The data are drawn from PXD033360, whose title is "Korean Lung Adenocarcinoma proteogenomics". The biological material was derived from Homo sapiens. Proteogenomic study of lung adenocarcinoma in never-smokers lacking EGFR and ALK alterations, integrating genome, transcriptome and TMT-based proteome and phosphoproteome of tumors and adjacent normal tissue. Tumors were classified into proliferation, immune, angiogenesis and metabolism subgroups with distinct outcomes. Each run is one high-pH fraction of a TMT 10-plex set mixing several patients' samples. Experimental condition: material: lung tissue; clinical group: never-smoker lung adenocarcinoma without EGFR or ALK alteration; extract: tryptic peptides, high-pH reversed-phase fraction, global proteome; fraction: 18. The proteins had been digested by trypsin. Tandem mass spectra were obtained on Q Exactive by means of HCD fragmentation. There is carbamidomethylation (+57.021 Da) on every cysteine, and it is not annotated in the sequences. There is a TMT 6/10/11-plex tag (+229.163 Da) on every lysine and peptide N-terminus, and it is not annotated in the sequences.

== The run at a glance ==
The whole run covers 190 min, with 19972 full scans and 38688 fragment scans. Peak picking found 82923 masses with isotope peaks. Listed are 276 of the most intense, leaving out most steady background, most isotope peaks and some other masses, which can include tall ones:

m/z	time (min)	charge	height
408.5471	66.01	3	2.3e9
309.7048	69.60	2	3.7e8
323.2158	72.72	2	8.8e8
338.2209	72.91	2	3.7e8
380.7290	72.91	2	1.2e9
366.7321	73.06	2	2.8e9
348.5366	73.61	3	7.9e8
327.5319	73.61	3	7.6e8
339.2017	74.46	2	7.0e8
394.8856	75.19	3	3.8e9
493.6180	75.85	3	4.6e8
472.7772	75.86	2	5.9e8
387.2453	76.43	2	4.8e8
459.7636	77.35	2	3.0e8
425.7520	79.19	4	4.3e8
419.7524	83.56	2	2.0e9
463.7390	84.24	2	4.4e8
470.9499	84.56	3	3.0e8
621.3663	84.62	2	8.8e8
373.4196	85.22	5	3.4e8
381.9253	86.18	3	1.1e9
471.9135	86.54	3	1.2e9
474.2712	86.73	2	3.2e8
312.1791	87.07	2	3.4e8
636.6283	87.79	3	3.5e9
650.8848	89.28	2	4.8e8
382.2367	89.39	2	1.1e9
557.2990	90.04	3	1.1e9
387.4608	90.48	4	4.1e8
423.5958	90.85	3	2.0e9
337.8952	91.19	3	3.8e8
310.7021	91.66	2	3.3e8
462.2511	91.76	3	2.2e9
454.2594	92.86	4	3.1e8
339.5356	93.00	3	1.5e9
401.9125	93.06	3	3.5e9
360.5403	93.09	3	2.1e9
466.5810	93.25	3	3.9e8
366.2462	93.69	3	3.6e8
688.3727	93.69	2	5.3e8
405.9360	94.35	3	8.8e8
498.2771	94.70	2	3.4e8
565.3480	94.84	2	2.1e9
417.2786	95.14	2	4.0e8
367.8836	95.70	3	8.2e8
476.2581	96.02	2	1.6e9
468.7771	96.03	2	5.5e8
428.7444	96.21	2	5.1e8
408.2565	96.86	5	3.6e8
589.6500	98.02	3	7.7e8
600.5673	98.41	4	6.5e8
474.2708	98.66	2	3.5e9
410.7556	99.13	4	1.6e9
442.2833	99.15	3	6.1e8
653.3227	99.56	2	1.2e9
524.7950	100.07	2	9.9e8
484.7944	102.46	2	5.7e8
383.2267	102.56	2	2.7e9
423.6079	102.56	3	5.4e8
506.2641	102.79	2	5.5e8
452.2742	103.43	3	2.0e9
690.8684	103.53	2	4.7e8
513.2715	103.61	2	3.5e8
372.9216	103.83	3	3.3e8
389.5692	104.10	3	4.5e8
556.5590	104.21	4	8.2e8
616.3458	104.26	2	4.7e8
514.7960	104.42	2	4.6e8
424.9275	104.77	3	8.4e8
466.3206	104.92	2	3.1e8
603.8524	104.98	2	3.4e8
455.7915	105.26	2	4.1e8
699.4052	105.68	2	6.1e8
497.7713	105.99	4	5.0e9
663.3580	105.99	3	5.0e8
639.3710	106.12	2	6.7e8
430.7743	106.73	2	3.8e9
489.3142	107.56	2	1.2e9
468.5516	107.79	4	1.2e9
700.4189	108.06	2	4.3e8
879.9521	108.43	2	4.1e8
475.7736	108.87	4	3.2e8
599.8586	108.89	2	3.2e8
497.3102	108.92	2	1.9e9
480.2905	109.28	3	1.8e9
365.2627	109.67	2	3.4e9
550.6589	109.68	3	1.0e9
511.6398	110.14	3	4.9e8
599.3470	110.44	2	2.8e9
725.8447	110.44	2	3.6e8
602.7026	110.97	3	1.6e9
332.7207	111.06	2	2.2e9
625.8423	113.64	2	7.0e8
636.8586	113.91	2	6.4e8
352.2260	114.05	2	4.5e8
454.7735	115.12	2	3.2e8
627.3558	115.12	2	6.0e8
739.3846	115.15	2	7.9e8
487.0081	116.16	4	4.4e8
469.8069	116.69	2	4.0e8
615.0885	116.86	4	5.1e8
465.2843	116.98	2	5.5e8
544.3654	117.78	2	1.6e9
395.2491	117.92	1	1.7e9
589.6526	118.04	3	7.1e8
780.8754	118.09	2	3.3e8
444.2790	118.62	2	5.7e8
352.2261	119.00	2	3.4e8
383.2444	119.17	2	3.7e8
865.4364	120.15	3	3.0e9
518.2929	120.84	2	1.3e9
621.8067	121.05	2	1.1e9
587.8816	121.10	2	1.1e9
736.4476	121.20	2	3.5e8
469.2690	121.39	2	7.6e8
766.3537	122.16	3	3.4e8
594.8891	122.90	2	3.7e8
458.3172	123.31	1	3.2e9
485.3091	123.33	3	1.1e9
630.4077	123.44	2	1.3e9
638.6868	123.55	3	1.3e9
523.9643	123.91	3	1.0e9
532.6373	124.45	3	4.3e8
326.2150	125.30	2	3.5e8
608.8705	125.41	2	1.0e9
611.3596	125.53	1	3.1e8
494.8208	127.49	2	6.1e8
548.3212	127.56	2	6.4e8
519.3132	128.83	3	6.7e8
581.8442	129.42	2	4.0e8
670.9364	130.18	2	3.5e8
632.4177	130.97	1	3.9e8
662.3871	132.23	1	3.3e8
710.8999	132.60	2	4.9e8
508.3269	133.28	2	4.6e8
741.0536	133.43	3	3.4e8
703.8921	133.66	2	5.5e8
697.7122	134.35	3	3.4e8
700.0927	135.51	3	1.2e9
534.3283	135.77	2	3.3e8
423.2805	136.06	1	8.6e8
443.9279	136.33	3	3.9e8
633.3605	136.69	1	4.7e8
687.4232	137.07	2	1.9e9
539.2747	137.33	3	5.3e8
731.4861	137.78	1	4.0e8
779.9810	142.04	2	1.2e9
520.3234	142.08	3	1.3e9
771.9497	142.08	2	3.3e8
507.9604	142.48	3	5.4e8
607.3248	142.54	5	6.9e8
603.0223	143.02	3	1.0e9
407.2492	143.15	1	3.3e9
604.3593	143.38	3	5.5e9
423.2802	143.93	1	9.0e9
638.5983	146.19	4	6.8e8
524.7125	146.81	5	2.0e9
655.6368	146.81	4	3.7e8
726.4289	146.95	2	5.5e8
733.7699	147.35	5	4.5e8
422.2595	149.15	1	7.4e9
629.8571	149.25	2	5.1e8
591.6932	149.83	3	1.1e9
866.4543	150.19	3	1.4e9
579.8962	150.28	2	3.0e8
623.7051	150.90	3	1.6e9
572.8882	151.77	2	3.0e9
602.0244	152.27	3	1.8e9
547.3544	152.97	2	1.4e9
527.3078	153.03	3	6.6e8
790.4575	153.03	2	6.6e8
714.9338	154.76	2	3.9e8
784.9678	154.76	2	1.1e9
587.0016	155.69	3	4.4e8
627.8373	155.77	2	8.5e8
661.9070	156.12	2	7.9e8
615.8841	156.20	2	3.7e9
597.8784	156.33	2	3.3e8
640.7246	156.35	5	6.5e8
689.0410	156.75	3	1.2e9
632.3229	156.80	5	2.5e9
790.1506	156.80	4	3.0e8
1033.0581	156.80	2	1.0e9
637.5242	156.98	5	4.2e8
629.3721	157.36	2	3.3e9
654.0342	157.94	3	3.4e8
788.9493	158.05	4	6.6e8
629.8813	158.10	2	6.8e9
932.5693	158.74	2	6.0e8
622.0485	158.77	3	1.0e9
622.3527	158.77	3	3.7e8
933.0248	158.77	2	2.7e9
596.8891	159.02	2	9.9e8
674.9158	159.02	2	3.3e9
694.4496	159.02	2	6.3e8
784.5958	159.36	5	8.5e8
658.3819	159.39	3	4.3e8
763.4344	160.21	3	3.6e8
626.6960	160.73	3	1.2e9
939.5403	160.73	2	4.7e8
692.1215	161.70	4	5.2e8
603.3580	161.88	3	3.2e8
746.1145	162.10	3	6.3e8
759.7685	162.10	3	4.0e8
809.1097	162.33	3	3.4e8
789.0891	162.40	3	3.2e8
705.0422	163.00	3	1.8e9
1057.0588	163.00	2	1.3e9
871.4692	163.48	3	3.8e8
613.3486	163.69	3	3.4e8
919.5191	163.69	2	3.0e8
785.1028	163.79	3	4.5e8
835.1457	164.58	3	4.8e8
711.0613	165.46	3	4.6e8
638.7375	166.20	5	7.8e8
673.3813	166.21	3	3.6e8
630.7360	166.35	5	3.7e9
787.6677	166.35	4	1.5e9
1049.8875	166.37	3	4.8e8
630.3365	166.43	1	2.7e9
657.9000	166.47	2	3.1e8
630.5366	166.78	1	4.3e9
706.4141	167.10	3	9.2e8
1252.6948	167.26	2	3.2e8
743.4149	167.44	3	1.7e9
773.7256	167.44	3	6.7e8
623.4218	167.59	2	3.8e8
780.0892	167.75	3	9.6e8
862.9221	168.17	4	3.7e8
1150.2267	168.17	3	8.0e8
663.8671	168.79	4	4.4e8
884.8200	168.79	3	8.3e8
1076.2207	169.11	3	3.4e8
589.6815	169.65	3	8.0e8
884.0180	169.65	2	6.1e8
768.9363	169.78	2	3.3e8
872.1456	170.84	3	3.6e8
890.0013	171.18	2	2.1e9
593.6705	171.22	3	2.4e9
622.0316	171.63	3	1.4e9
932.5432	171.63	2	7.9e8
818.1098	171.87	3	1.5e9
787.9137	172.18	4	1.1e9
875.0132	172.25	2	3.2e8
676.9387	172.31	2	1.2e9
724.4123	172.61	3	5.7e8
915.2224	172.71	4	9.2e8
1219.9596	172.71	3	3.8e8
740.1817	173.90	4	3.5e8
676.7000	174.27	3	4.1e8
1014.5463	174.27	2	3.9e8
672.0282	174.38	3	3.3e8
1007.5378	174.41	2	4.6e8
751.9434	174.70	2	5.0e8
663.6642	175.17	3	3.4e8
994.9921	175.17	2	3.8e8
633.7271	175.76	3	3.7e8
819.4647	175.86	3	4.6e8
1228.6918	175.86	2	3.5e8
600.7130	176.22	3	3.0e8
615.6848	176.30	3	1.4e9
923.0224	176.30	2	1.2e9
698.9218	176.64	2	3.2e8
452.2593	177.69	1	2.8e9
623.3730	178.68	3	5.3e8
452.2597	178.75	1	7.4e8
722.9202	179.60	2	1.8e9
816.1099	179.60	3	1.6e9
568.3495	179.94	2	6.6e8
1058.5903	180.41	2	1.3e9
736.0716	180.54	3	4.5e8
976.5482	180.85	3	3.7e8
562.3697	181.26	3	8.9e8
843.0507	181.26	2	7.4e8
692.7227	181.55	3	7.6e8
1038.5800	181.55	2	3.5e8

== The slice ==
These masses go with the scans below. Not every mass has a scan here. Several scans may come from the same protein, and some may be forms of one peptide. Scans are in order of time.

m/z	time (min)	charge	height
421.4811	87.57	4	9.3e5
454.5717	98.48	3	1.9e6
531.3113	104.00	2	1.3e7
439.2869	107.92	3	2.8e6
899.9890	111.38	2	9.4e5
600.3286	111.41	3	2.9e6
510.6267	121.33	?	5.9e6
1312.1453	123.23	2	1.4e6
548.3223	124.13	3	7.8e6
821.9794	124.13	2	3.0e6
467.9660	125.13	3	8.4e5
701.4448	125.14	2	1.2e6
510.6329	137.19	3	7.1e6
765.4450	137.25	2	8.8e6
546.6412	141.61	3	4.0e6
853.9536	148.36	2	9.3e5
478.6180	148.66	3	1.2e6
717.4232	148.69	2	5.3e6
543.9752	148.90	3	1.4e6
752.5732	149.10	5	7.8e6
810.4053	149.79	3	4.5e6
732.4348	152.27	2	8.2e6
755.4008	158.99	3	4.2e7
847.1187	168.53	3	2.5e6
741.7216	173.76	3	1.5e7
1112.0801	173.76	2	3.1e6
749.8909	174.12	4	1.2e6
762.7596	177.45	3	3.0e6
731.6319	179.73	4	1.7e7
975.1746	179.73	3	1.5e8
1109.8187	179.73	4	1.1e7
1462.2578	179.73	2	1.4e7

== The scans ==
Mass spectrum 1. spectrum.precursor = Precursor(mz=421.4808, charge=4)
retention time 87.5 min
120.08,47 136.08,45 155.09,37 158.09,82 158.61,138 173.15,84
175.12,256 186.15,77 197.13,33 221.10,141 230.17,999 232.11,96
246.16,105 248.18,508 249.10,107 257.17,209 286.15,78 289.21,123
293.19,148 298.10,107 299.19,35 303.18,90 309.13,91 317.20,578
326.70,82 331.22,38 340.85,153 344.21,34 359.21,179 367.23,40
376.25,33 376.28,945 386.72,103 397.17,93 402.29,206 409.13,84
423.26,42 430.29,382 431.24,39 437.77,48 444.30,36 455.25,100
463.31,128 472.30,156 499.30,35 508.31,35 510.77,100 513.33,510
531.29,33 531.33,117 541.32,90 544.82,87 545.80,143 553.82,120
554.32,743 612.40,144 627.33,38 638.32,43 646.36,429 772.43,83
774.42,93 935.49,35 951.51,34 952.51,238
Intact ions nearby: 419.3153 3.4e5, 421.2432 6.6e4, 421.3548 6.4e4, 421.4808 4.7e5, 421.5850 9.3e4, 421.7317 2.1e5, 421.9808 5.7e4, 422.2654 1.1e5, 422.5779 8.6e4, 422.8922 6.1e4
Assignments: y1 +K = 376.28 | y2 +H = 513.33 | y2^2 = 257.17 | y3 +V = 612.40 | y4 +C = 772.43 | y4^2 = 386.72 | y5^2 +H = 455.25 | b1 +S = 317.20 | b2 +L = 430.29 | b3 +T = 531.33 | b4 +D = 646.36 | b5 +Q = 774.42 | y6-17^2 = 510.77 | a1 = 289.21 | a2 = 402.29 | internal-HC = 298.10 | internal-HCV = 397.17 | tag ion = 230.17
Putative IDs:
  SLTDQHCVHK 0.99
From: Nonsense-mediated mRNA decay factor SMG8 (SMG8, Q8ND04)

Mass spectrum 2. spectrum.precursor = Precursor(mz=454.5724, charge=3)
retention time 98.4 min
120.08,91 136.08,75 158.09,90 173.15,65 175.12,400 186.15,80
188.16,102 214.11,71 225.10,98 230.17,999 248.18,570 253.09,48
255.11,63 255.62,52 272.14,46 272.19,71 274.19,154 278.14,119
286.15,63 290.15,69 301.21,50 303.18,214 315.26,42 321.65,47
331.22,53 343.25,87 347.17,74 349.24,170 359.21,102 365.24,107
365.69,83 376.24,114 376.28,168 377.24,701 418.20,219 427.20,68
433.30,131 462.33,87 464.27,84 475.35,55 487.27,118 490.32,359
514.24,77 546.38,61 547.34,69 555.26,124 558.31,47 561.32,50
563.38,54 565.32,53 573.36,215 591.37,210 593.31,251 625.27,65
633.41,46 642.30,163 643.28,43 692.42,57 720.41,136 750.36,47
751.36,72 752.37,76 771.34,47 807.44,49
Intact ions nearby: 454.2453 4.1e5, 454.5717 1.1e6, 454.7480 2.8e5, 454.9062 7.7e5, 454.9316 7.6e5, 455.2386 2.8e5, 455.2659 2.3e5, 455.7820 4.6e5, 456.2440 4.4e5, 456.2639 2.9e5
Assignments: y2 +RQ = 303.18 | y3 +D = 418.20 | y4 +H = 555.26 | y4^2 = 278.14 | y5 +S = 642.30 | y5^2 = 321.65 | y6 +E = 771.34 | b1 +F = 377.24 | b2 +L = 490.32 | b3 +T = 591.37 | b4 +E = 720.41 | b5 +S = 807.44 | y2-17 = 286.15 | y5-17 = 625.27 | b3-18 = 573.36 | a1 = 349.24 | a2 = 462.33 | a3 = 563.38 | a4 = 692.42 | imm. F = 120.08 | tag ion = 230.17
Putative IDs:
  FLTESHDRQ 0.99
From: Serine protease HTRA1 (HTRA1, Q92743)

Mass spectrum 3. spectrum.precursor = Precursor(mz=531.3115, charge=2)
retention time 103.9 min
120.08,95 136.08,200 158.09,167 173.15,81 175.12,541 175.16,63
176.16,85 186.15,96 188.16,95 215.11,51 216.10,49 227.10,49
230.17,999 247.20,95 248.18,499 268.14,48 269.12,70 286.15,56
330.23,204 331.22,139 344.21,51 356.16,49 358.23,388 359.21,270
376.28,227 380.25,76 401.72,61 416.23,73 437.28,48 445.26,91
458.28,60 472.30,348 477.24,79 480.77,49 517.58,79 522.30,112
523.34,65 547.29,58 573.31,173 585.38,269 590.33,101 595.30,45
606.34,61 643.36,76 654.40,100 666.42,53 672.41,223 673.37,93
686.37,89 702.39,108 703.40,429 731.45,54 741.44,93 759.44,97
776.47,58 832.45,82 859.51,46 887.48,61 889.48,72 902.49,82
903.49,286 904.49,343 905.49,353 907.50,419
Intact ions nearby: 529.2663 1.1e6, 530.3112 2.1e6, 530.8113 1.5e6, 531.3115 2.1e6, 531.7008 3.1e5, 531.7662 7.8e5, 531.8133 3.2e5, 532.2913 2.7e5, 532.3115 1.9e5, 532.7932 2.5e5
Assignments: y1 +R = 175.12 | y4 +SSQ = 477.24 | y5 +L = 590.33 | b1 +E = 359.21 | b2 +L = 472.30 | b3 +L = 585.38 | b4 +S = 672.41 | b5 +S = 759.44 | y1-17 = 158.09 | y2-17 = 286.15 | b4-18 = 654.40 | b5-18 = 741.44 | a1 = 331.22 | a5 = 731.45 | precursor-18^2 = 522.30 | tag ion = 230.17
Putative IDs:
  ELLSSQR 0.99
From: SH3 and PX domain-containing protein 2B (SH3PXD2B, A1X283)

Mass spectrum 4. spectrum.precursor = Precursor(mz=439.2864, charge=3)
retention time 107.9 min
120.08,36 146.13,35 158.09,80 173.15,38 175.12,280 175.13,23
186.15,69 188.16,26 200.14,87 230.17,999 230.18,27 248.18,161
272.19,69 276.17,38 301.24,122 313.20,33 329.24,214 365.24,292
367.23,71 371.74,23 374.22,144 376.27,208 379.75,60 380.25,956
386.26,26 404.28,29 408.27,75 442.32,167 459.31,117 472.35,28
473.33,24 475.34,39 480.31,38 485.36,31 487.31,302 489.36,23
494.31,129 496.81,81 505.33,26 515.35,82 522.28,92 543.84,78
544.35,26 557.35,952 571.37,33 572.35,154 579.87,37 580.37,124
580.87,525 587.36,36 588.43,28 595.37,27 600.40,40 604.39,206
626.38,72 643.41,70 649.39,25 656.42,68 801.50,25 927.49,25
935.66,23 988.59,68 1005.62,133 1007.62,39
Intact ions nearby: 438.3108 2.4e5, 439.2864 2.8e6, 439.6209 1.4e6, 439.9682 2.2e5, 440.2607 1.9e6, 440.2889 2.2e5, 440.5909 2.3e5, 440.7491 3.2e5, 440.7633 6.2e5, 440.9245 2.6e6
Assignments: y1 +R = 175.12 | y4^2 +VQK = 380.25 | y6^2 +LD = 494.31 | b1 +V = 329.24 | b2 +L = 442.32 | b3 +D = 557.35 | b4 +V = 656.42 | b6^2 +QK = 571.37 | y1-17 = 158.09 | y2-17 = 515.35 | y3-17 = 643.41 | y4-17^2 = 371.74 | a1 = 301.24 | tag ion = 230.17
Putative IDs:
  VLDVQKR 0.90
From: SH3 and PX domain-containing protein 2B (SH3PXD2B, A1X283) (or a close relative)

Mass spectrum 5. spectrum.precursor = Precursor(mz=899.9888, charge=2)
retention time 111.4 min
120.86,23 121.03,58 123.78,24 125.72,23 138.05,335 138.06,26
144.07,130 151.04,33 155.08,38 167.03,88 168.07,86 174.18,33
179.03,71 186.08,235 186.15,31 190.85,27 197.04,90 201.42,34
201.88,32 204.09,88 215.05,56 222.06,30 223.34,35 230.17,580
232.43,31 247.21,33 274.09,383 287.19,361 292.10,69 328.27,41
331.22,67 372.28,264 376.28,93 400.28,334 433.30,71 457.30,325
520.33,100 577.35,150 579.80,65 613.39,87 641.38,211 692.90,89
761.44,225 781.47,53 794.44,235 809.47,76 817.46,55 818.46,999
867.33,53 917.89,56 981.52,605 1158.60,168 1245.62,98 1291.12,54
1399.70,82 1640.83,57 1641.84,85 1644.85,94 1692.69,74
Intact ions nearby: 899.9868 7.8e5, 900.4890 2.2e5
Assignments: y1 +K = 376.28 | y2 +G = 433.30 | y3 +S = 520.33 | y4 +G = 577.35 | y6 +PS = 761.44 | y7 +G = 818.46 | y11 = 1158.60 | y11^2 = 579.80 | y12 +S = 1245.62 | y14 +GP = 1399.70 | b1 +G = 287.19 | b2 +L = 400.28 | b3 +G = 457.30 | b5 +PS = 641.38 | b7 +PA = 809.47 | b9 +GD = 981.52 | a2 = 372.28 | a5 = 613.39 | a7 = 781.47 | internal-GP = 155.08 | tag ion = 230.17
Putative IDs:
  GLGPSPAGDGPSGSGK 0.99
From: Bcl2-associated agonist of cell death (BAD, Q92934)

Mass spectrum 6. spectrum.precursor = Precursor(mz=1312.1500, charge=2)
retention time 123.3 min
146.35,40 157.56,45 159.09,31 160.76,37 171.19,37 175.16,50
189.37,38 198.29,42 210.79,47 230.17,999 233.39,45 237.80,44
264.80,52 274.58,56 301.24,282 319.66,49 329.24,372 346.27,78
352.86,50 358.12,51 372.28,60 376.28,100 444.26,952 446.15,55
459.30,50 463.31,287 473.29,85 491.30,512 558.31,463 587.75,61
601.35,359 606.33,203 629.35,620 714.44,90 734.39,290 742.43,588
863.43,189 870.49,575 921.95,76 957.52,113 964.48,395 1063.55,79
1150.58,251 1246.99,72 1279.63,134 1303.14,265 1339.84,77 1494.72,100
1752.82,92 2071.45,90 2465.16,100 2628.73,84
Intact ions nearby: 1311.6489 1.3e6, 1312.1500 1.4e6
Assignments: -
Putative IDs: not identified

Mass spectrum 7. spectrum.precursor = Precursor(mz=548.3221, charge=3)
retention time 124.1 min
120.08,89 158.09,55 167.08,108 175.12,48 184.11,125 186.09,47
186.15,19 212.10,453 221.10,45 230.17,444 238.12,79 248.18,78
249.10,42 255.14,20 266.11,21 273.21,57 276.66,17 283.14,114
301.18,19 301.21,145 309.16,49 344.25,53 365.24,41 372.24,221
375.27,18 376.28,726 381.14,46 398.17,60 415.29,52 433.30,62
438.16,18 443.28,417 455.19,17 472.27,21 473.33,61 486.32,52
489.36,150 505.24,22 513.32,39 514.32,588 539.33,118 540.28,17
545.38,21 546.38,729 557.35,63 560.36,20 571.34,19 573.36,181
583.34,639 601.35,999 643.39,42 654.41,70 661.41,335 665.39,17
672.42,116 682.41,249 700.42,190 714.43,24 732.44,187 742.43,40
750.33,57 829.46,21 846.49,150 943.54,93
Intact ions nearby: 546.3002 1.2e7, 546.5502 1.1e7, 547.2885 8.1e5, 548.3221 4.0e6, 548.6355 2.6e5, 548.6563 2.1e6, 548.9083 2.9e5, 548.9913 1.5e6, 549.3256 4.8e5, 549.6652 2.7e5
Assignments: y1 +K = 376.28 | y2 +L = 489.36 | y3 +G = 546.38 | y4 +D = 661.41 | y5 +A = 732.44 | y6 +N = 846.49 | y7 +P = 943.54 | y7^2 = 472.27 | b1 +A = 301.21 | b2 +A = 372.24 | b3 +A = 443.28 | b4 +A = 514.32 | b5 +S = 601.35 | b6 +V = 700.42 | y4-18 = 643.39 | y5-18 = 714.43 | y6-17 = 829.46 | b5-18 = 583.34 | b6-18 = 682.41 | a1 = 273.21 | a2 = 344.25 | a3 = 415.29 | a4 = 486.32 | a5 = 573.36 | a6 = 672.42 | internal-NA-28 = 158.09 | internal-PN-28 = 184.11 | internal-NA = 186.09 | internal-PN = 212.10 | internal-PNA = 283.14 | internal-PNAD = 398.17 | internal-PNADG = 455.19 | tag ion = 230.17
Putative IDs:
  AAAASVPNADGLK 0.99
From: SH3 and PX domain-containing protein 2B (SH3PXD2B, A1X283)

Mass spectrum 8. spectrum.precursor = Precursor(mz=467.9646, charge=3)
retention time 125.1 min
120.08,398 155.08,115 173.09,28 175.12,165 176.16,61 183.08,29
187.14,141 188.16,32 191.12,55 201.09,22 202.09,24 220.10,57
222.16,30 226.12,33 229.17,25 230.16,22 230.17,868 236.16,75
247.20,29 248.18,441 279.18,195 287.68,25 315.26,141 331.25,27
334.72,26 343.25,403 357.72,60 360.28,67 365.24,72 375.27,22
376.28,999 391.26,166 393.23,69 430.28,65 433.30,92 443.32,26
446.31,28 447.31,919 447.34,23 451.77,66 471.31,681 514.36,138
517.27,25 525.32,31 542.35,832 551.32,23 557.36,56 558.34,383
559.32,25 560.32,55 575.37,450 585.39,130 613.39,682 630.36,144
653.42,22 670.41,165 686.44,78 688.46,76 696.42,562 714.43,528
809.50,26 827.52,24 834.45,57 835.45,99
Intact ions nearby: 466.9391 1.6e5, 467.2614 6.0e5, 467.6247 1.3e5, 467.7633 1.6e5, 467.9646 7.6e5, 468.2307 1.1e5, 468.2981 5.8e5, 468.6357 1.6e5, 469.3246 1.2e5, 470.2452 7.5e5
Assignments: y1 +K = 376.28 | y2 +A = 447.31 | y3 +Q = 575.37 | y4 +L = 688.46 | b1 +I = 343.25 | b2 +Q = 471.31 | b3 +A = 542.35 | b4 +A = 613.39 | b5 +T = 714.43 | b6 +L = 827.52 | y3-18 = 557.36 | y3-17 = 558.34 | b3-17 = 525.32 | b5-18 = 696.42 | b6-18 = 809.50 | a1 = 315.26 | a2 = 443.32 | a3 = 514.36 | a4 = 585.39 | a5 = 686.44 | internal-AT-18 = 155.08 | internal-AT = 173.09 | tag ion = 230.17
Putative IDs:
  IQAATLQAK 0.99
From: Isoform 4 of Tetratricopeptide repeat protein 39A (TTC39A, Q5SRH9-4) (or a close relative)

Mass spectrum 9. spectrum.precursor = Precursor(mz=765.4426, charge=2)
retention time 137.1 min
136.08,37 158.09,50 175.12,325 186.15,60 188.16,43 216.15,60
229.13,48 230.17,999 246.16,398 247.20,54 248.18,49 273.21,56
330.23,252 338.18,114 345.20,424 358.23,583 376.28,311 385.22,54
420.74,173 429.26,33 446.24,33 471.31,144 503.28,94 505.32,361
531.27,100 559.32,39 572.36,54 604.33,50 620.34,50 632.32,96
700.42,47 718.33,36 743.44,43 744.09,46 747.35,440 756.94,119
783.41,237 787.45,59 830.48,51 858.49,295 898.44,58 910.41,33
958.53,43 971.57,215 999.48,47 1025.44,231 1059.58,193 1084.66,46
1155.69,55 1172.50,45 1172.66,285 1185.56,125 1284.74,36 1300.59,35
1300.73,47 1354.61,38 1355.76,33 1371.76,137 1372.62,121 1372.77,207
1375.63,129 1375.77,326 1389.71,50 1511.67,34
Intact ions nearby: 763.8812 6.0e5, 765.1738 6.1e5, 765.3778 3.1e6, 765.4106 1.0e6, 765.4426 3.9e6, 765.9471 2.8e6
Assignments: y1 +R = 175.12 | y2 +A = 246.16 | y4 +AE = 446.24 | y5 +L = 559.32 | y7 +AL = 743.44 | y9 +QS = 958.53 | y10 +T = 1059.58 | y11 +I = 1172.66 | b1 +Q = 358.23 | b2 +I = 471.31 | b3 +T = 572.36 | b4 +Q = 700.42 | b5 +S = 787.45 | b6 +A = 858.49 | b7 +L = 971.57 | b8 +L = 1084.66 | b9 +A = 1155.69 | b10 +E = 1284.74 | y1-17 = 158.09 | y2-17 = 229.13 | a1 = 330.23 | precursor-17^2 = 756.94 | tag ion = 230.17
Putative IDs:
  QITQSALLAEAR 0.99
From: DNA-dependent protein kinase catalytic subunit (PRKDC, P78527)

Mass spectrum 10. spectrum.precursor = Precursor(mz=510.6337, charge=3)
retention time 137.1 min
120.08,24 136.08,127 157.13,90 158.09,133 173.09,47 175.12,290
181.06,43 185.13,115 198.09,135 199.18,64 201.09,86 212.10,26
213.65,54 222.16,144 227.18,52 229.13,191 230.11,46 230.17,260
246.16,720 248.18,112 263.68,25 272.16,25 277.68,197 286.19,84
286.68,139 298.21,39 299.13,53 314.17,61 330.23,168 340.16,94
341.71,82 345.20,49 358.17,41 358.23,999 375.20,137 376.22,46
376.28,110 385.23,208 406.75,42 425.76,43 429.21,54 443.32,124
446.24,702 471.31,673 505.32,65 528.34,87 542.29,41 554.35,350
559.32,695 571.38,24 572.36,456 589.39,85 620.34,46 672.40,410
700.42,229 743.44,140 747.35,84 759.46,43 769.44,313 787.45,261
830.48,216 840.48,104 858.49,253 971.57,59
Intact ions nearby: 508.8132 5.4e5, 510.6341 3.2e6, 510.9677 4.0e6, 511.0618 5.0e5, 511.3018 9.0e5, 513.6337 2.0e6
Same neutral mass as scan 9, at another charge and at about the same time. The peaks in common include scan 9's b5, b6, b7, y1, y2, y4, y5 and y7.
Assignments: y1 +R = 175.12 | y2 +A = 246.16 | y3 +E = 375.20 | y4 +A = 446.24 | y5 +L = 559.32 | y6 +L = 672.40 | y7 +A = 743.44 | y8 +S = 830.48 | b1 +Q = 358.23 | b2 +I = 471.31 | b3 +T = 572.36 | b4 +Q = 700.42 | b5 +S = 787.45 | b6 +A = 858.49 | b7 +L = 971.57 | y1-17 = 158.09 | y2-17 = 229.13 | y3-17 = 358.17 | y4-17 = 429.21 | y5-17 = 542.29 | b3-18 = 554.35 | b5-18 = 769.44 | b6-18 = 840.48 | a1 = 330.23 | a2 = 443.32 | a5 = 759.46 | internal-AL-28 = 157.13 | internal-AE-28 = 173.09 | internal-AL = 185.13 | internal-LL-28 = 199.18 | internal-AE = 201.09 | internal-TQ-18 = 212.10 | internal-LL = 227.18 | internal-TQ = 230.11 | internal-SAL = 272.16 | internal-ALL = 298.21 | internal-LAE = 314.17 | tag ion = 230.17
Putative IDs:
  QITQSALLAEAR 0.99
From: DNA-dependent protein kinase catalytic subunit (PRKDC, P78527)

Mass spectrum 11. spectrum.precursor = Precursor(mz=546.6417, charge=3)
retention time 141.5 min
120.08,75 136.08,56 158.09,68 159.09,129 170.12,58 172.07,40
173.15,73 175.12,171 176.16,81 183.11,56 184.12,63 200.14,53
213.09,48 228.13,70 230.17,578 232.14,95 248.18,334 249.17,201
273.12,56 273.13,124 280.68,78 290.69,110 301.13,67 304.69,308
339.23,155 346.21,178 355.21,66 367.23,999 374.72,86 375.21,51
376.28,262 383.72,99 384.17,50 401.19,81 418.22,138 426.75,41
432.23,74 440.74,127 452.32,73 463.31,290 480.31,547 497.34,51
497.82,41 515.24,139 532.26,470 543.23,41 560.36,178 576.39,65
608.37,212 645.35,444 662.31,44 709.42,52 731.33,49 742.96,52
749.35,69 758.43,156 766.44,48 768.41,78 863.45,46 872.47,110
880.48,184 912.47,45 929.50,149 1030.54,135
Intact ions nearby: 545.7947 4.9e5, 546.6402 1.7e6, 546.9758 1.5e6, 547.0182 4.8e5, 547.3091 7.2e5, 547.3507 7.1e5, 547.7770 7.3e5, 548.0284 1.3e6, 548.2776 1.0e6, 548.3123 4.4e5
Assignments: y1 +R = 175.12 | y2 +G = 232.14 | y3 +W = 418.22 | y4 +N = 532.26 | y5 +L = 645.35 | y6 +L = 758.43 | y7 +N = 872.47 | y8 +G = 929.50 | y9 +T = 1030.54 | b1 +H = 367.23 | b1^2 = 184.12 | b2 +L = 480.31 | b3 +Q = 608.37 | b3^2 = 304.69 | b4 +T = 709.42 | b4^2 = 355.21 | b5 +G = 766.44 | b5^2 = 383.72 | b6 +N = 880.48 | b6^2 = 440.74 | y1-17 = 158.09 | y3-17 = 401.19 | y4-17 = 515.24 | y8-17 = 912.47 | b4-18^2 = 346.21 | b5-18^2 = 374.72 | b5-17^2 = 375.21 | b6-17 = 863.45 | b6-17^2 = 432.23 | a1 = 339.23 | a2 = 452.32 | internal-GN = 172.07 | internal-NL-28 = 200.14 | internal-NL = 228.13 | internal-TGN = 273.12 | internal-NW-28 = 273.13 | internal-NW = 301.13 | imm. W = 159.09 | tag ion = 230.17
Putative IDs:
  HLQTGNLLNWGR 0.99
From: Glutamate--cysteine ligase regulatory subunit (GCLM, P48507)

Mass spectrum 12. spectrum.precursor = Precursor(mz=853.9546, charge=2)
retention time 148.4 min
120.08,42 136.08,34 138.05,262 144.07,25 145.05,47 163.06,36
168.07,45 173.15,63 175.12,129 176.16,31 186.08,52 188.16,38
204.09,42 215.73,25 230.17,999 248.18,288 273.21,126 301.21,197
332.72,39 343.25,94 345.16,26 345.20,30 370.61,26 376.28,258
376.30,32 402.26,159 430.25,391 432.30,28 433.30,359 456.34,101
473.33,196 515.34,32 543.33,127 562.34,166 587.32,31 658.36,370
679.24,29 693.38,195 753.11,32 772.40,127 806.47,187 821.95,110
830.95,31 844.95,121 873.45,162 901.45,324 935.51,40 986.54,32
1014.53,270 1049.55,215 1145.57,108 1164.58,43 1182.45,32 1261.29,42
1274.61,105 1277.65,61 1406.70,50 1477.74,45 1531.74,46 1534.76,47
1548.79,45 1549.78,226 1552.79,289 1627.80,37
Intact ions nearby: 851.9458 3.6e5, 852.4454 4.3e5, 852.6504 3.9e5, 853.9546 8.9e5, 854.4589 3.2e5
Assignments: y1 +K = 376.28 | y2 +G = 433.30 | y3 +E = 562.34 | y4 +M = 693.38 | y5 +L = 806.47 | y6 +E = 935.51 | y7 +N = 1049.55 | y8 +D = 1164.58 | y9 +L = 1277.65 | y10 +E = 1406.70 | b1 +A = 301.21 | b2 +E = 430.25 | b3 +L = 543.33 | b4 +D = 658.36 | b5 +N = 772.40 | b6 +E = 901.45 | b7 +L = 1014.53 | b8 +M = 1145.57 | b9 +E = 1274.61 | a1 = 273.21 | a2 = 402.26 | a3 = 515.34 | a6 = 873.45 | a7 = 986.54 | precursor-18^2 = 844.95 | tag ion = 230.17
Putative IDs:
  AELDNELMEGK 0.99
From: Serine/threonine-protein kinase PRP4 homolog (PRP4K, Q13523)

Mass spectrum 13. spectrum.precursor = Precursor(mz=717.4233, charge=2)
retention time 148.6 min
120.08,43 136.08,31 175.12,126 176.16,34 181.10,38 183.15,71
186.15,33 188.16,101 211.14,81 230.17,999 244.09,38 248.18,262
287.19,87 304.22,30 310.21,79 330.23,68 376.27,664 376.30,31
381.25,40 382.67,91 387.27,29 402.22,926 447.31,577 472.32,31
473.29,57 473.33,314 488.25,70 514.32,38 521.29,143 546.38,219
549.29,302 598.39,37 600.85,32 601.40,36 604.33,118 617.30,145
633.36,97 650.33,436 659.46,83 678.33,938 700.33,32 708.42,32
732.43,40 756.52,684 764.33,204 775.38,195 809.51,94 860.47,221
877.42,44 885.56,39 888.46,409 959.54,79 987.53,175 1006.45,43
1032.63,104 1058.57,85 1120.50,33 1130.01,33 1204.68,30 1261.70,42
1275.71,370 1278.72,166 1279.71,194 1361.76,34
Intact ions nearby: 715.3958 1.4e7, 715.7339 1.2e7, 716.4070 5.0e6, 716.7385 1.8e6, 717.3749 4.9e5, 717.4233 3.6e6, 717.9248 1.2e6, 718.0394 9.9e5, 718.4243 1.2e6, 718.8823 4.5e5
Assignments: y1 +K = 376.27 | y2 +A = 447.31 | y3 +V = 546.38 | y4 +L = 659.46 | y4^2 = 330.23 | y5 +P = 756.52 | y6 +E = 885.56 | y7 +F = 1032.63 | b1 +G = 287.19 | b2 +D = 402.22 | b3 +F = 549.29 | b4 +E = 678.33 | b5 +P = 775.38 | b6 +L = 888.46 | b7 +V = 987.53 | b8 +A = 1058.57 | a3 = 521.29 | a4 = 650.33 | a6 = 860.47 | a7 = 959.54 | precursor-18^2 = 708.42 | internal-PL-28 = 183.15 | internal-PL = 211.14 | internal-PLV = 310.21 | internal-PLVA = 381.25 | imm. F = 120.08 | tag ion = 230.17
Putative IDs:
  GDFEPLVAK 0.99
From: Torsin-1A-interacting protein 1 (TOR1AIP1, Q5JTV8)

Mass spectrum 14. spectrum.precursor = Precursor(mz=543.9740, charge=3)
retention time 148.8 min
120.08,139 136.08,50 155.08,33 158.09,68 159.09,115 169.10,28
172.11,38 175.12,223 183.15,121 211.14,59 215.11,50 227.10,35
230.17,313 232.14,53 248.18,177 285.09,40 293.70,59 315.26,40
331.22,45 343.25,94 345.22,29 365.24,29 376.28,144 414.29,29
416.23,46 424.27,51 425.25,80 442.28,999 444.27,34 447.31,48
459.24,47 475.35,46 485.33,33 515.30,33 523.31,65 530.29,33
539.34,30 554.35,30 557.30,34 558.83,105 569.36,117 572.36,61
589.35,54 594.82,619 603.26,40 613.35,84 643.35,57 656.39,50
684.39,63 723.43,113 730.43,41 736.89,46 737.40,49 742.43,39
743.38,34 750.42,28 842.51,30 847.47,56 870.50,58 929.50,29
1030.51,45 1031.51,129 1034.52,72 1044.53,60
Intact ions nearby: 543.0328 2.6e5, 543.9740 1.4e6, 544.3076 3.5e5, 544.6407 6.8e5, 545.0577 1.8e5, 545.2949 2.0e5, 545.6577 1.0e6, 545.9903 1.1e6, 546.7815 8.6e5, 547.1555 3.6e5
Assignments: y1 +R = 175.12 | y2 +G = 232.14 | y3 +I = 345.22 | y4 +P = 442.28 | y5 +D = 557.30 | y6 +W = 743.38 | y9 +PGF = 1044.53 | b1 +L = 343.25 | b3^2 +SR = 293.70 | b6^2 +PGF = 444.27 | b8^2 +WD = 594.82 | b9^2 +P = 643.35 | y1-17 = 158.09 | y2-17 = 215.11 | y4-18 = 424.27 | y4-17 = 425.25 | b3-17 = 569.36 | b5-17 = 723.43 | b6-17 = 870.50 | a1 = 315.26 | internal-PG = 155.08 | internal-PI-28 = 183.15 | internal-PI = 211.14 | internal-PGFWD = 603.26 | imm. F = 120.08 | imm. W = 159.09 | tag ion = 230.17
Putative IDs:
  LSRPGFWDPIGR 0.99
From: Acyl-CoA-binding domain-containing protein 5 (ACBD5, Q5T8D3)

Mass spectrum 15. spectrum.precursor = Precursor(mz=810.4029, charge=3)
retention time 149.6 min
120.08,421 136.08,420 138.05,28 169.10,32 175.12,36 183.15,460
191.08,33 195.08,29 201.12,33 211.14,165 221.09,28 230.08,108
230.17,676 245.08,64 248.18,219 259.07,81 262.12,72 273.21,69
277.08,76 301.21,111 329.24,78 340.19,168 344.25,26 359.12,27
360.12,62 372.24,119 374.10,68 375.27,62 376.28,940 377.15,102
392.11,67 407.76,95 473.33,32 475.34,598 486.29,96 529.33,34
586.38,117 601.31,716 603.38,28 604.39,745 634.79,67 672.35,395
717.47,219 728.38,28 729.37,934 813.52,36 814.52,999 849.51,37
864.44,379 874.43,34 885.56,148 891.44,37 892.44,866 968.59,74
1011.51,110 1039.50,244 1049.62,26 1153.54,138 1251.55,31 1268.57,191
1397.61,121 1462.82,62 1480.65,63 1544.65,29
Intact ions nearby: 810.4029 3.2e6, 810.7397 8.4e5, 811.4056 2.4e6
Assignments: y1 +K = 376.28 | y2 +V = 475.34 | y3 +E = 604.39 | y4 +I = 717.47 | y5 +P = 814.52 | y5^2 = 407.76 | y6 +A = 885.56 | b1 +A = 301.21 | b2 +A = 372.24 | b3 +N = 486.29 | b4 +D = 601.31 | b5 +A = 672.35 | b6 +G = 729.37 | b7 +Y = 892.44 | b8 +F = 1039.50 | b9 +N = 1153.54 | b10 +D = 1268.57 | b11 +E = 1397.61 | b12 +M(ox) = 1544.65 | y3-18 = 586.38 | y7-64 = 968.59 | b7-18 = 874.43 | b10-17 = 1251.55 | b12-64 = 1480.65 | a1 = 273.21 | a2 = 344.25 | a7 = 864.44 | a8 = 1011.51 | internal-AP = 169.10 | internal-PI-28 = 183.15 | internal-PI = 211.14 | internal-GY = 221.09 | internal-ND = 230.08 | internal-DE = 245.08 | internal-EM(ox)-18 = 259.07 | internal-FN = 262.12 | internal-EM(ox) = 277.08 | internal-PIE = 340.19 | internal-NDE = 359.12 | internal-DEM(ox)-18 = 374.10 | internal-FND = 377.15 | internal-DEM(ox) = 392.11 | imm. F = 120.08 | imm. Y = 136.08 | tag ion = 230.17
Putative IDs:
  AANDAGYFNDEM(ox)APIEVK 0.99
From: 3-ketoacyl-CoA thiolase, mitochondrial (ACAA2, P42765)

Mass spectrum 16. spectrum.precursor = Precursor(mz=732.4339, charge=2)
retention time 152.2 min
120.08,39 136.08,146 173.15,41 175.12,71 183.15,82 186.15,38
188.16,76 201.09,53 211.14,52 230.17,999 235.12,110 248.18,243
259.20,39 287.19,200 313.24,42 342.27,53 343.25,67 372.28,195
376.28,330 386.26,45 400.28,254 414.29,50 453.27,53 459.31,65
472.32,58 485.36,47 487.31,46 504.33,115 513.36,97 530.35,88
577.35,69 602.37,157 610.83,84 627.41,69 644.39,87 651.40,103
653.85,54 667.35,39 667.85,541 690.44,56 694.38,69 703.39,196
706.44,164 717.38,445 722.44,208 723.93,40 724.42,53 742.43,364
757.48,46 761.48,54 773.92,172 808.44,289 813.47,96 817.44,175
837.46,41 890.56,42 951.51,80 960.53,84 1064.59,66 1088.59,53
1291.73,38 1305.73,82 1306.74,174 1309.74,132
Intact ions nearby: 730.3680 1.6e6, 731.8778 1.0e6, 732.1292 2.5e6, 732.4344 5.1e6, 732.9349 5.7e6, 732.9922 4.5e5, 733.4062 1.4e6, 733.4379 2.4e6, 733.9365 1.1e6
Assignments: y1 +K = 376.28 | y2 +Q = 504.33 | y3 +F = 651.40 | y4 +A = 722.44 | y5 +D = 837.46 | y6 +N = 951.51 | y7 +L = 1064.59 | b1 +G = 287.19 | b2 +L = 400.28 | b3 +L = 513.36 | b4 +N = 627.41 | b5 +D = 742.43 | b6 +A = 813.47 | b7 +F = 960.53 | b8 +Q = 1088.59 | y2-17 = 487.31 | b5-18 = 724.42 | a1 = 259.20 | a2 = 372.28 | a3 = 485.36 | precursor-17^2 = 723.93 | imm. F = 120.08 | tag ion = 230.17
Putative IDs:
  GLLNDAFQK 0.99
From: Bifunctional epoxide hydrolase 2 (EPHX2, P34913)

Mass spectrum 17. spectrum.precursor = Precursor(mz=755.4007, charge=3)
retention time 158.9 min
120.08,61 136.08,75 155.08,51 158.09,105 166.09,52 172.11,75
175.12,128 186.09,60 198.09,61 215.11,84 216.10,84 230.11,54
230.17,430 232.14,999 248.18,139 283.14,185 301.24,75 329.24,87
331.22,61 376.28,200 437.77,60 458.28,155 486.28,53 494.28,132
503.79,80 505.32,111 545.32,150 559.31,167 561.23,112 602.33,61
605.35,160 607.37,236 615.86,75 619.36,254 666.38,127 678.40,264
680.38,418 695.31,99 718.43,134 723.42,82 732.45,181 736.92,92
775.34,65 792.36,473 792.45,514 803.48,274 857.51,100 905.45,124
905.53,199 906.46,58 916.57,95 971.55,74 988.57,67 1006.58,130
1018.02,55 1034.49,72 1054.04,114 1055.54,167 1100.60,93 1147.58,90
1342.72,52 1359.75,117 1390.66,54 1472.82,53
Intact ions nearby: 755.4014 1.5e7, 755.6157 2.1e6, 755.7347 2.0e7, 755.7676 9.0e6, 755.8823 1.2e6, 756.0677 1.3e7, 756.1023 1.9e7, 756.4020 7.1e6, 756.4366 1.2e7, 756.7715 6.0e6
Assignments: y1 +R = 175.12 | y2 +G = 232.14 | y6 = 695.31 | y7 +P = 792.36 | y8 +I = 905.45 | y9 +E = 1034.49 | y10 +L = 1147.58 | y12 +NE = 1390.66 | b1 +V = 329.24 | b2 +E = 458.28 | b3 +F = 605.35 | b4 +L = 718.43 | b5^2 +R = 437.77 | b6 +N = 988.57 | b7^2 +E = 559.31 | b8^2 +L = 615.86 | b9 +E = 1359.75 | b9^2 = 680.38 | b10 +I = 1472.82 | b10^2 = 736.92 | y1-17 = 158.09 | y2-17 = 215.11 | y7-17 = 775.34 | b5-17 = 857.51 | b6-17 = 971.55 | b6-17^2 = 486.28 | b7-17 = 1100.60 | b9-17 = 1342.72 | a1 = 301.24 | internal-PG = 155.08 | internal-GQ = 186.09 | internal-PGQ = 283.14 | internal-PGQYD = 561.23 | imm. F = 120.08 | imm. Y = 136.08 | tag ion = 230.17
Putative IDs:
  VEFLRNELEIPGQYDGR 0.99
From: DNA-dependent protein kinase catalytic subunit (PRKDC, P78527)

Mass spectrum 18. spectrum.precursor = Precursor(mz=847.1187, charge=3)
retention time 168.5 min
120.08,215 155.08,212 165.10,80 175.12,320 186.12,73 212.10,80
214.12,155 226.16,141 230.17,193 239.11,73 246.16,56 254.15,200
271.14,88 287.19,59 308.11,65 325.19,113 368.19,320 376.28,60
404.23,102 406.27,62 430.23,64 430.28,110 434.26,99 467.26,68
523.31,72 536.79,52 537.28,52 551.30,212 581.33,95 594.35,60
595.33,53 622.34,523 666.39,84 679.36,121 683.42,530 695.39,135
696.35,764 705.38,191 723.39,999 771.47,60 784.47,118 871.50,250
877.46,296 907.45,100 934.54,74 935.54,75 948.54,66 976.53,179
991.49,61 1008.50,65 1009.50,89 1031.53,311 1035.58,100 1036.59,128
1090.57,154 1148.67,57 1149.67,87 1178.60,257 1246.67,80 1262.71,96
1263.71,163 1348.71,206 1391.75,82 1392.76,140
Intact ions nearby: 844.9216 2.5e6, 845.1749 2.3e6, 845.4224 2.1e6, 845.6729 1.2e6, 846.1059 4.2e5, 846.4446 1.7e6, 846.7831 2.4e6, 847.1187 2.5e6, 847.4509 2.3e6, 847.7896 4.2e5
Assignments: y1 +R = 175.12 | y2 +A = 246.16 | y4 +AL = 430.28 | y7 +PGV = 683.42 | y8 +T = 784.47 | y9 +S = 871.50 | y10 +C = 1031.53 | y11 +F = 1178.60 | y13 +GL = 1348.71 | b2 +SS = 404.23 | b3 +F = 551.30 | b4 +A = 622.34 | b5 +T = 723.39 | b7 +PG = 877.46 | b8 +V = 976.53 | b9 +N = 1090.57 | b11 +VG = 1246.67 | y7-17 = 666.39 | b5-18 = 705.38 | a3 = 523.31 | a4 = 594.35 | a5 = 695.39 | a8 = 948.54 | internal-PG = 155.08 | internal-VN-28 = 186.12 | internal-VN = 214.12 | internal-PGV = 254.15 | internal-GVN = 271.14 | internal-FC = 308.11 | internal-PGVA = 325.19 | internal-PGVN = 368.19 | internal-PGVNV = 467.26 | imm. F = 120.08 | tag ion = 230.17
Putative IDs:
  SSFATPGVNVGLFCSTPGVALAR with an M+2 precursor 0.99
From: Enoyl-CoA hydratase domain-containing protein 3, mitochondrial (ECHDC3, Q96DC8)

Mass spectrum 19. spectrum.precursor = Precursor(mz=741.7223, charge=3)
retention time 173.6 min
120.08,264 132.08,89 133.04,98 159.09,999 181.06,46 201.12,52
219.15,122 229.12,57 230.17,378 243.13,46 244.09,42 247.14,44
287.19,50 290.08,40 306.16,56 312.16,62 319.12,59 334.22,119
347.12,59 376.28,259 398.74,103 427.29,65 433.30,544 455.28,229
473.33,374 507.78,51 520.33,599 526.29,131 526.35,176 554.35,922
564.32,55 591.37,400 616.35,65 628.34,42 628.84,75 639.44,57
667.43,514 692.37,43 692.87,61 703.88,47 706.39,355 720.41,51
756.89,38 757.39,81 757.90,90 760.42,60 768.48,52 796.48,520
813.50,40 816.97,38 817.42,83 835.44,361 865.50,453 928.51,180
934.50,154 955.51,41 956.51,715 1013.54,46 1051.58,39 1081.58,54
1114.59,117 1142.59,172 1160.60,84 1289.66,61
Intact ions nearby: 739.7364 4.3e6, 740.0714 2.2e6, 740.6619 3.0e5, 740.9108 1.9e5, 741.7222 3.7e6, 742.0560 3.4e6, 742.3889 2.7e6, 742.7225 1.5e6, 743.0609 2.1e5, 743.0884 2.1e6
Assignments: y1 +K = 376.28 | y2 +G = 433.30 | y3 +S = 520.33 | y4 +A = 591.37 | y5 +D = 706.39 | y6 +E = 835.44 | y7 +V = 934.50 | y8 +F = 1081.58 | b1 +G = 287.19 | b3 +PA = 455.28 | b4 +V = 554.35 | b5 +I = 667.43 | b6 +E = 796.48 | b7 +C = 956.51 | b8 +W = 1142.59 | b9 +F = 1289.66 | y6-18 = 817.42 | a3 = 427.29 | a4 = 526.35 | a5 = 639.44 | a6 = 768.48 | a7 = 928.51 | a8 = 1114.59 | internal-VE-28 = 201.12 | internal-FV-28 = 219.15 | internal-VE = 229.12 | internal-IE = 243.13 | internal-FV = 247.14 | internal-EC = 290.08 | internal-CW-28 = 319.12 | internal-CW = 347.12 | imm. F = 120.08 | imm. C(cam) = 133.04 | imm. W = 159.09 | tag ion = 230.17
Putative IDs:
  GPAVIECWFVEDASGK 0.99
From: Tapasin (TAPBP, O15533)

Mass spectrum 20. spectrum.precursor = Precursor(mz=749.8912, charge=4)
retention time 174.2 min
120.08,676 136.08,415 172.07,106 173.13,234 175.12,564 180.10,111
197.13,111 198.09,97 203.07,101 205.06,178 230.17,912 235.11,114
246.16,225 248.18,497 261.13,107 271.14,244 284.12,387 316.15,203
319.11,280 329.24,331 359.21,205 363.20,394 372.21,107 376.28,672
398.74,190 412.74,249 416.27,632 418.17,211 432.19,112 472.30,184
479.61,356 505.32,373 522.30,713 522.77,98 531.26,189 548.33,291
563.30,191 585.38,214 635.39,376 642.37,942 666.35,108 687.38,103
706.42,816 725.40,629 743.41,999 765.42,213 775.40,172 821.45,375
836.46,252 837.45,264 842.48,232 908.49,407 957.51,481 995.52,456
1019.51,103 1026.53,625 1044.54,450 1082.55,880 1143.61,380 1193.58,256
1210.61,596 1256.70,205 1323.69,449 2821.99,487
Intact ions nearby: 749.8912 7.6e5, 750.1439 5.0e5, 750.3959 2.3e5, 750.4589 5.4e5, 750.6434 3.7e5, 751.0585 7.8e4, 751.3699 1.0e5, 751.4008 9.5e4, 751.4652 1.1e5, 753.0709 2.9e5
Assignments: y1 +R = 175.12 | y2 +A = 246.16 | y4 +YL = 522.30 | y5 +I = 635.39 | y6 +A = 706.42 | y7 +D = 821.45 | y8 +S = 908.49 | y9 +S = 995.52 | y10 +S = 1082.55 | y11 +Q = 1210.61 | y12 +L = 1323.69 | b1 +V = 329.24 | b2 +S = 416.27 | b4 +PE = 642.37 | b5 +T = 743.41 | b6 +V = 842.48 | b7 +D = 957.51 | b8 +S = 1044.54 | b9 +V = 1143.61 | b10 +I = 1256.70 | y11-17 = 1193.58 | b5-18 = 725.40 | b8-18 = 1026.53 | internal-GN = 172.07 | internal-DS = 203.07 | internal-M(ox)G = 205.06 | internal-IM(ox) = 261.13 | internal-GNV = 271.14 | internal-TVD = 316.15 | internal-M(ox)GN = 319.11 | internal-M(ox)GNV = 418.17 | internal-IM(ox)GN = 432.19 | imm. Y = 136.08 | tag ion = 230.17
Putative IDs:
  VSPETVDSVIM(ox)GNVLQSSSDAIYLAR 0.99
From: 3-ketoacyl-CoA thiolase, mitochondrial (ACAA2, P42765)

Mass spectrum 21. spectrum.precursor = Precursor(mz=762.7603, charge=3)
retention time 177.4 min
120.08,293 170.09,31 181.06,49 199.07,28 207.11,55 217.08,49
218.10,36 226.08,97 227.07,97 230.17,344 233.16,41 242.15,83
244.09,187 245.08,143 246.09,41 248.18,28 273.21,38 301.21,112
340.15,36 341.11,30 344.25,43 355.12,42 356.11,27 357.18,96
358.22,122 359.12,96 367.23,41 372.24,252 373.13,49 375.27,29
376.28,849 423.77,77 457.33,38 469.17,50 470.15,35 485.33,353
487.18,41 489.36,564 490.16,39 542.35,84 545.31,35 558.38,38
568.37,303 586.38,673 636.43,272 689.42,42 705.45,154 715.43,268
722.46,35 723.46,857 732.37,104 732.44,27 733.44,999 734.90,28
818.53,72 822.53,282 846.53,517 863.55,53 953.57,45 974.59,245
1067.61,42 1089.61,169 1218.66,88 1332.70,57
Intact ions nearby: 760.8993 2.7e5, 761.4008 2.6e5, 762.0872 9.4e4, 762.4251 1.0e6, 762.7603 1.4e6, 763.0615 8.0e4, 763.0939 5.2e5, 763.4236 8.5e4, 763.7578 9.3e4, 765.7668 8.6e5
Assignments: y1 +K = 376.28 | y2 +I = 489.36 | y3 +F = 636.43 | y4 +S = 723.46 | y5 +V = 822.53 | y6 +M = 953.57 | y7 +N = 1067.61 | b1 +A = 301.21 | b2 +A = 372.24 | b3 +L = 485.33 | b4 +T = 586.38 | b5 +F = 733.44 | b6 +L = 846.53 | b7 +Q = 974.59 | b8 +D = 1089.61 | b9 +E = 1218.66 | b10 +N = 1332.70 | y4-18 = 705.45 | b4-18 = 568.37 | b5-18 = 715.43 | a1 = 273.21 | a2 = 344.25 | a3 = 457.33 | a4 = 558.38 | a6 = 818.53 | internal-DE-28 = 217.08 | internal-NM-28 = 218.10 | internal-DE-18 = 227.07 | internal-LQ = 242.15 | internal-QD = 244.09 | internal-DE = 245.08 | internal-NM = 246.09 | internal-DEN-18 = 341.11 | internal-QDE-18 = 355.12 | internal-LQD = 357.18 | internal-DEN = 359.12 | internal-QDE = 373.13 | internal-QDEN = 487.18 | internal-DENM = 490.16 | imm. F = 120.08 | tag ion = 230.17
Putative IDs:
  AALTFLQDENMVSFIK with an M+1 precursor 0.99
From: Isoform 4 of Tetratricopeptide repeat protein 39A (TTC39A, Q5SRH9-4) (or a close relative)

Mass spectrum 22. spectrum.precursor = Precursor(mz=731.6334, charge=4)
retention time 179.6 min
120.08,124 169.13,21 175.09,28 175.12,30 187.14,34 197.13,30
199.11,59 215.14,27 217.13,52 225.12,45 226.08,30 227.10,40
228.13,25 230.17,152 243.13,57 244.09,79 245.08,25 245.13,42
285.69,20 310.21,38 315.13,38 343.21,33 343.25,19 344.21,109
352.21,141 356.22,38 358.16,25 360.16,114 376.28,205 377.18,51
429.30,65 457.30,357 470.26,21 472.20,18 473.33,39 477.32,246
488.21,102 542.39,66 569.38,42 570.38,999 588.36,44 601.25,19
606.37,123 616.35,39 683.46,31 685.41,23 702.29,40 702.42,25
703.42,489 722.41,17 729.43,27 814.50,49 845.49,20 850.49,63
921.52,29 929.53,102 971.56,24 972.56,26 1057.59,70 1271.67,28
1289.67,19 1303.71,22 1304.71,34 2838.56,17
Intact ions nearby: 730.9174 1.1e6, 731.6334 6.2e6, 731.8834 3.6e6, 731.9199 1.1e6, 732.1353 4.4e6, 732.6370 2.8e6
Assignments: y1 +K = 376.28 | y2 +T = 477.32 | y3 +E = 606.37 | y4 +P = 703.42 | y4^2 = 352.21 | y5 +F = 850.49 | y6 +A = 921.52 | b1 +N = 344.21 | b2 +L = 457.30 | b3 +I = 570.38 | b5 +PF = 814.50 | b6 +D = 929.53 | b7 +Q = 1057.59 | b9 +MT = 1289.67 | y3-18 = 588.36 | y4-18 = 685.41 | y4-18^2 = 343.21 | b9-18 = 1271.67 | a2 = 429.30 | a3 = 542.39 | internal-TI-28 = 187.14 | internal-TI-18 = 197.13 | internal-PE-28 = 199.11 | internal-TI = 215.14 | internal-PF-28 = 217.13 | internal-IE-18 = 225.12 | internal-PE = 227.10 | internal-LN = 228.13 | internal-IE = 243.13 | internal-DQ = 244.09 | internal-ED = 245.08 | internal-PF = 245.13 | internal-NEA = 315.13 | internal-IED = 358.16 | internal-PFD = 360.16 | internal-EDLN = 472.20 | internal-PFDQ = 488.21 | imm. F = 120.08 | tag ion = 230.17
Putative IDs:
  NLIPFDQMTIEDLNEAFPETK 0.99
From: ATP synthase peripheral stalk subunit d, mitochondrial (ATP5PD, O75947)

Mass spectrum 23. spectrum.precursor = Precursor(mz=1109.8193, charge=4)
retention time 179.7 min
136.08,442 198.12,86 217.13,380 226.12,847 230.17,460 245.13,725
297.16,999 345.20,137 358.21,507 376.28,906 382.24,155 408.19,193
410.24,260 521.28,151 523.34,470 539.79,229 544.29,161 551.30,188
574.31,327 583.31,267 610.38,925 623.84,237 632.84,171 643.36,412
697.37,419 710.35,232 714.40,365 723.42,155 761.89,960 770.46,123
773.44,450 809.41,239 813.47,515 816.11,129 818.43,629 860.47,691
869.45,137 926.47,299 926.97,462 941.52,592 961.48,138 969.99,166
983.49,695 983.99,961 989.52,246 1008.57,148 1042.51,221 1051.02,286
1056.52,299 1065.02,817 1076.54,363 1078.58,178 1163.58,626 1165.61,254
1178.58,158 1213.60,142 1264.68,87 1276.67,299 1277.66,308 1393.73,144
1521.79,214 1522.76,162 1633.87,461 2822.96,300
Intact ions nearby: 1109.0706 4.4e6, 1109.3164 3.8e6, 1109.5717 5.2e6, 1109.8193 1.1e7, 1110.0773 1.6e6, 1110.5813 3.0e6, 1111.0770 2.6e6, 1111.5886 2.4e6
Assignments: y1 +K = 376.28 | y2 +F = 523.34 | y3 +S = 610.38 | y4 +Y = 773.44 | y5 +S = 860.47 | y6 +E = 989.52 | y7 +S = 1076.54 | y8 +S = 1163.58 | y9 +I = 1276.67 | y12 +PFI = 1633.87 | b1 +D = 345.20 | b3 +QA = 544.29 | b4 +V = 643.36 | b5 +A = 714.40 | b6 +V = 813.47 | b7 +Q = 941.52 | b8 +H = 1078.58 | b8^2 = 539.79 | b9 +S = 1165.61 | b9^2 = 583.31 | b10 +V = 1264.68 | b10^2 = 632.84 | b11 +E = 1393.73 | b11^2 = 697.37 | b12 +E = 1522.76 | b12^2 = 761.89 | b13^2 +I = 818.43 | b15^2 +TD = 926.47 | b16^2 +N = 983.49 | b17^2 +Y = 1065.02 | b9-18^2 = 574.31 | b10-18^2 = 623.84 | internal-PQ-28 = 198.12 | internal-PF-28 = 217.13 | internal-PQ = 226.12 | internal-PF = 245.13 | internal-PQA = 297.16 | internal-PFI = 358.21 | internal-YPF = 408.19 | internal-PQAI = 410.24 | internal-YPFI = 521.28 | imm. Y = 136.08 | tag ion = 230.17 | b15^2 iso1 = 926.97 | b16^2 iso1 = 983.99
Putative IDs:
  DQAVAVQHSVEEITDNYPQAIVYPFIISSESYSFK with an M+3 precursor 0.65
  DQAVAVQHSVEEITDNYPQ(deam)AIVYPFIISSESYSFK with an M+2 precursor 0.30
From: DNA-dependent protein kinase catalytic subunit (PRKDC, P78527)

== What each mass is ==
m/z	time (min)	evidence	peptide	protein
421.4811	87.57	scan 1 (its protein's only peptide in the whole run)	SLTDQHCVHK	SMG8 (rests on one peptide)
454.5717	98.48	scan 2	FLTESHDRQ	HTRA1
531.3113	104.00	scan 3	ELLSSQR	SH3PXD2B
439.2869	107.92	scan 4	VLDVQKR	SH3PXD2B (or a close relative)
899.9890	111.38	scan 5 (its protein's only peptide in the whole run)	GLGPSPAGDGPSGSGK	BAD (rests on one peptide)
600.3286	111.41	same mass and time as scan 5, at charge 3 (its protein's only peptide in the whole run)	GLGPSPAGDGPSGSGK	BAD (rests on one peptide)
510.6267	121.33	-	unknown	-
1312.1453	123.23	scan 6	unknown	-
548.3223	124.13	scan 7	AAAASVPNADGLK	SH3PXD2B
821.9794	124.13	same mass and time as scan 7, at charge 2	AAAASVPNADGLK	SH3PXD2B
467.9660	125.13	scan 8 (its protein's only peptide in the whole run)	IQAATLQAK	TTC39A (or a close relative) (rests on one peptide)
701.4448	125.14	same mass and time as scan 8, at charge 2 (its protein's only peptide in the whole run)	IQAATLQAK	TTC39A (or a close relative) (rests on one peptide)
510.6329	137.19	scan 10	QITQSALLAEAR	PRKDC
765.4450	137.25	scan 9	QITQSALLAEAR	PRKDC
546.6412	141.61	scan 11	HLQTGNLLNWGR	GCLM
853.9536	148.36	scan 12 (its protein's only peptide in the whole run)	AELDNELMEGK	PRP4K (rests on one peptide)
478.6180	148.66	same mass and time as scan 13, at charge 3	GDFEPLVAK	TOR1AIP1
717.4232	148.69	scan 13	GDFEPLVAK	TOR1AIP1
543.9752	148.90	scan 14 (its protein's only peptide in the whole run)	LSRPGFWDPIGR	ACBD5 (rests on one peptide)
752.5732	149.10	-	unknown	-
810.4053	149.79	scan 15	AANDAGYFNDEM(ox)APIEVK	ACAA2
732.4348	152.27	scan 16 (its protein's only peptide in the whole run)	GLLNDAFQK	EPHX2 (rests on one peptide)
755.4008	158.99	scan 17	VEFLRNELEIPGQYDGR	PRKDC
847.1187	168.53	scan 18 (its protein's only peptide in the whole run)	SSFATPGVNVGLFCSTPGVALAR with an M+2 precursor	ECHDC3 (rests on one peptide)
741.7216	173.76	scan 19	GPAVIECWFVEDASGK	TAPBP
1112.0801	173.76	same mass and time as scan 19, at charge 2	GPAVIECWFVEDASGK	TAPBP
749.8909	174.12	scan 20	VSPETVDSVIM(ox)GNVLQSSSDAIYLAR	ACAA2
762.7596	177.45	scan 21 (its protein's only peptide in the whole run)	AALTFLQDENMVSFIK with an M+1 precursor	TTC39A (or a close relative) (rests on one peptide)
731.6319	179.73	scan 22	NLIPFDQMTIEDLNEAFPETK	ATP5PD
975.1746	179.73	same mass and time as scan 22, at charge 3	NLIPFDQMTIEDLNEAFPETK	ATP5PD
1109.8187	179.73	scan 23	DQAVAVQHSVEEITDNYPQAIVYPFIISSESYSFK with an M+3 precursor (uncertain)	PRKDC
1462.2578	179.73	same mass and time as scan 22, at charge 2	NLIPFDQMTIEDLNEAFPETK	ATP5PD

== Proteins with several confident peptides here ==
- Scans 3, 4 and 7: 3 peptides of SH3 and PX domain-containing protein 2B (SH3PXD2B, A1X283). These scans cover residues 12-18, 315-321 and 839-851 of its 911 residues. 1 of the peptides could also come from a close relative.
- Scans 8 and 21: 2 peptides of Isoform 4 of Tetratricopeptide repeat protein 39A (TTC39A, Q5SRH9-4). These scans cover residues 139-154 and 557-565 of its 581 residues. Each could also come from a close relative.
- Scans 9, 10, 17 and 23: 3 peptides of DNA-dependent protein kinase catalytic subunit (PRKDC, P78527). These scans cover residues 2951-2962, 3509-3543 and 3692-3708 of its 4128 residues.
- Scans 15 and 20: 2 peptides of 3-ketoacyl-CoA thiolase, mitochondrial (ACAA2, P42765). These scans cover residues 46-71 and 192-209 of its 397 residues.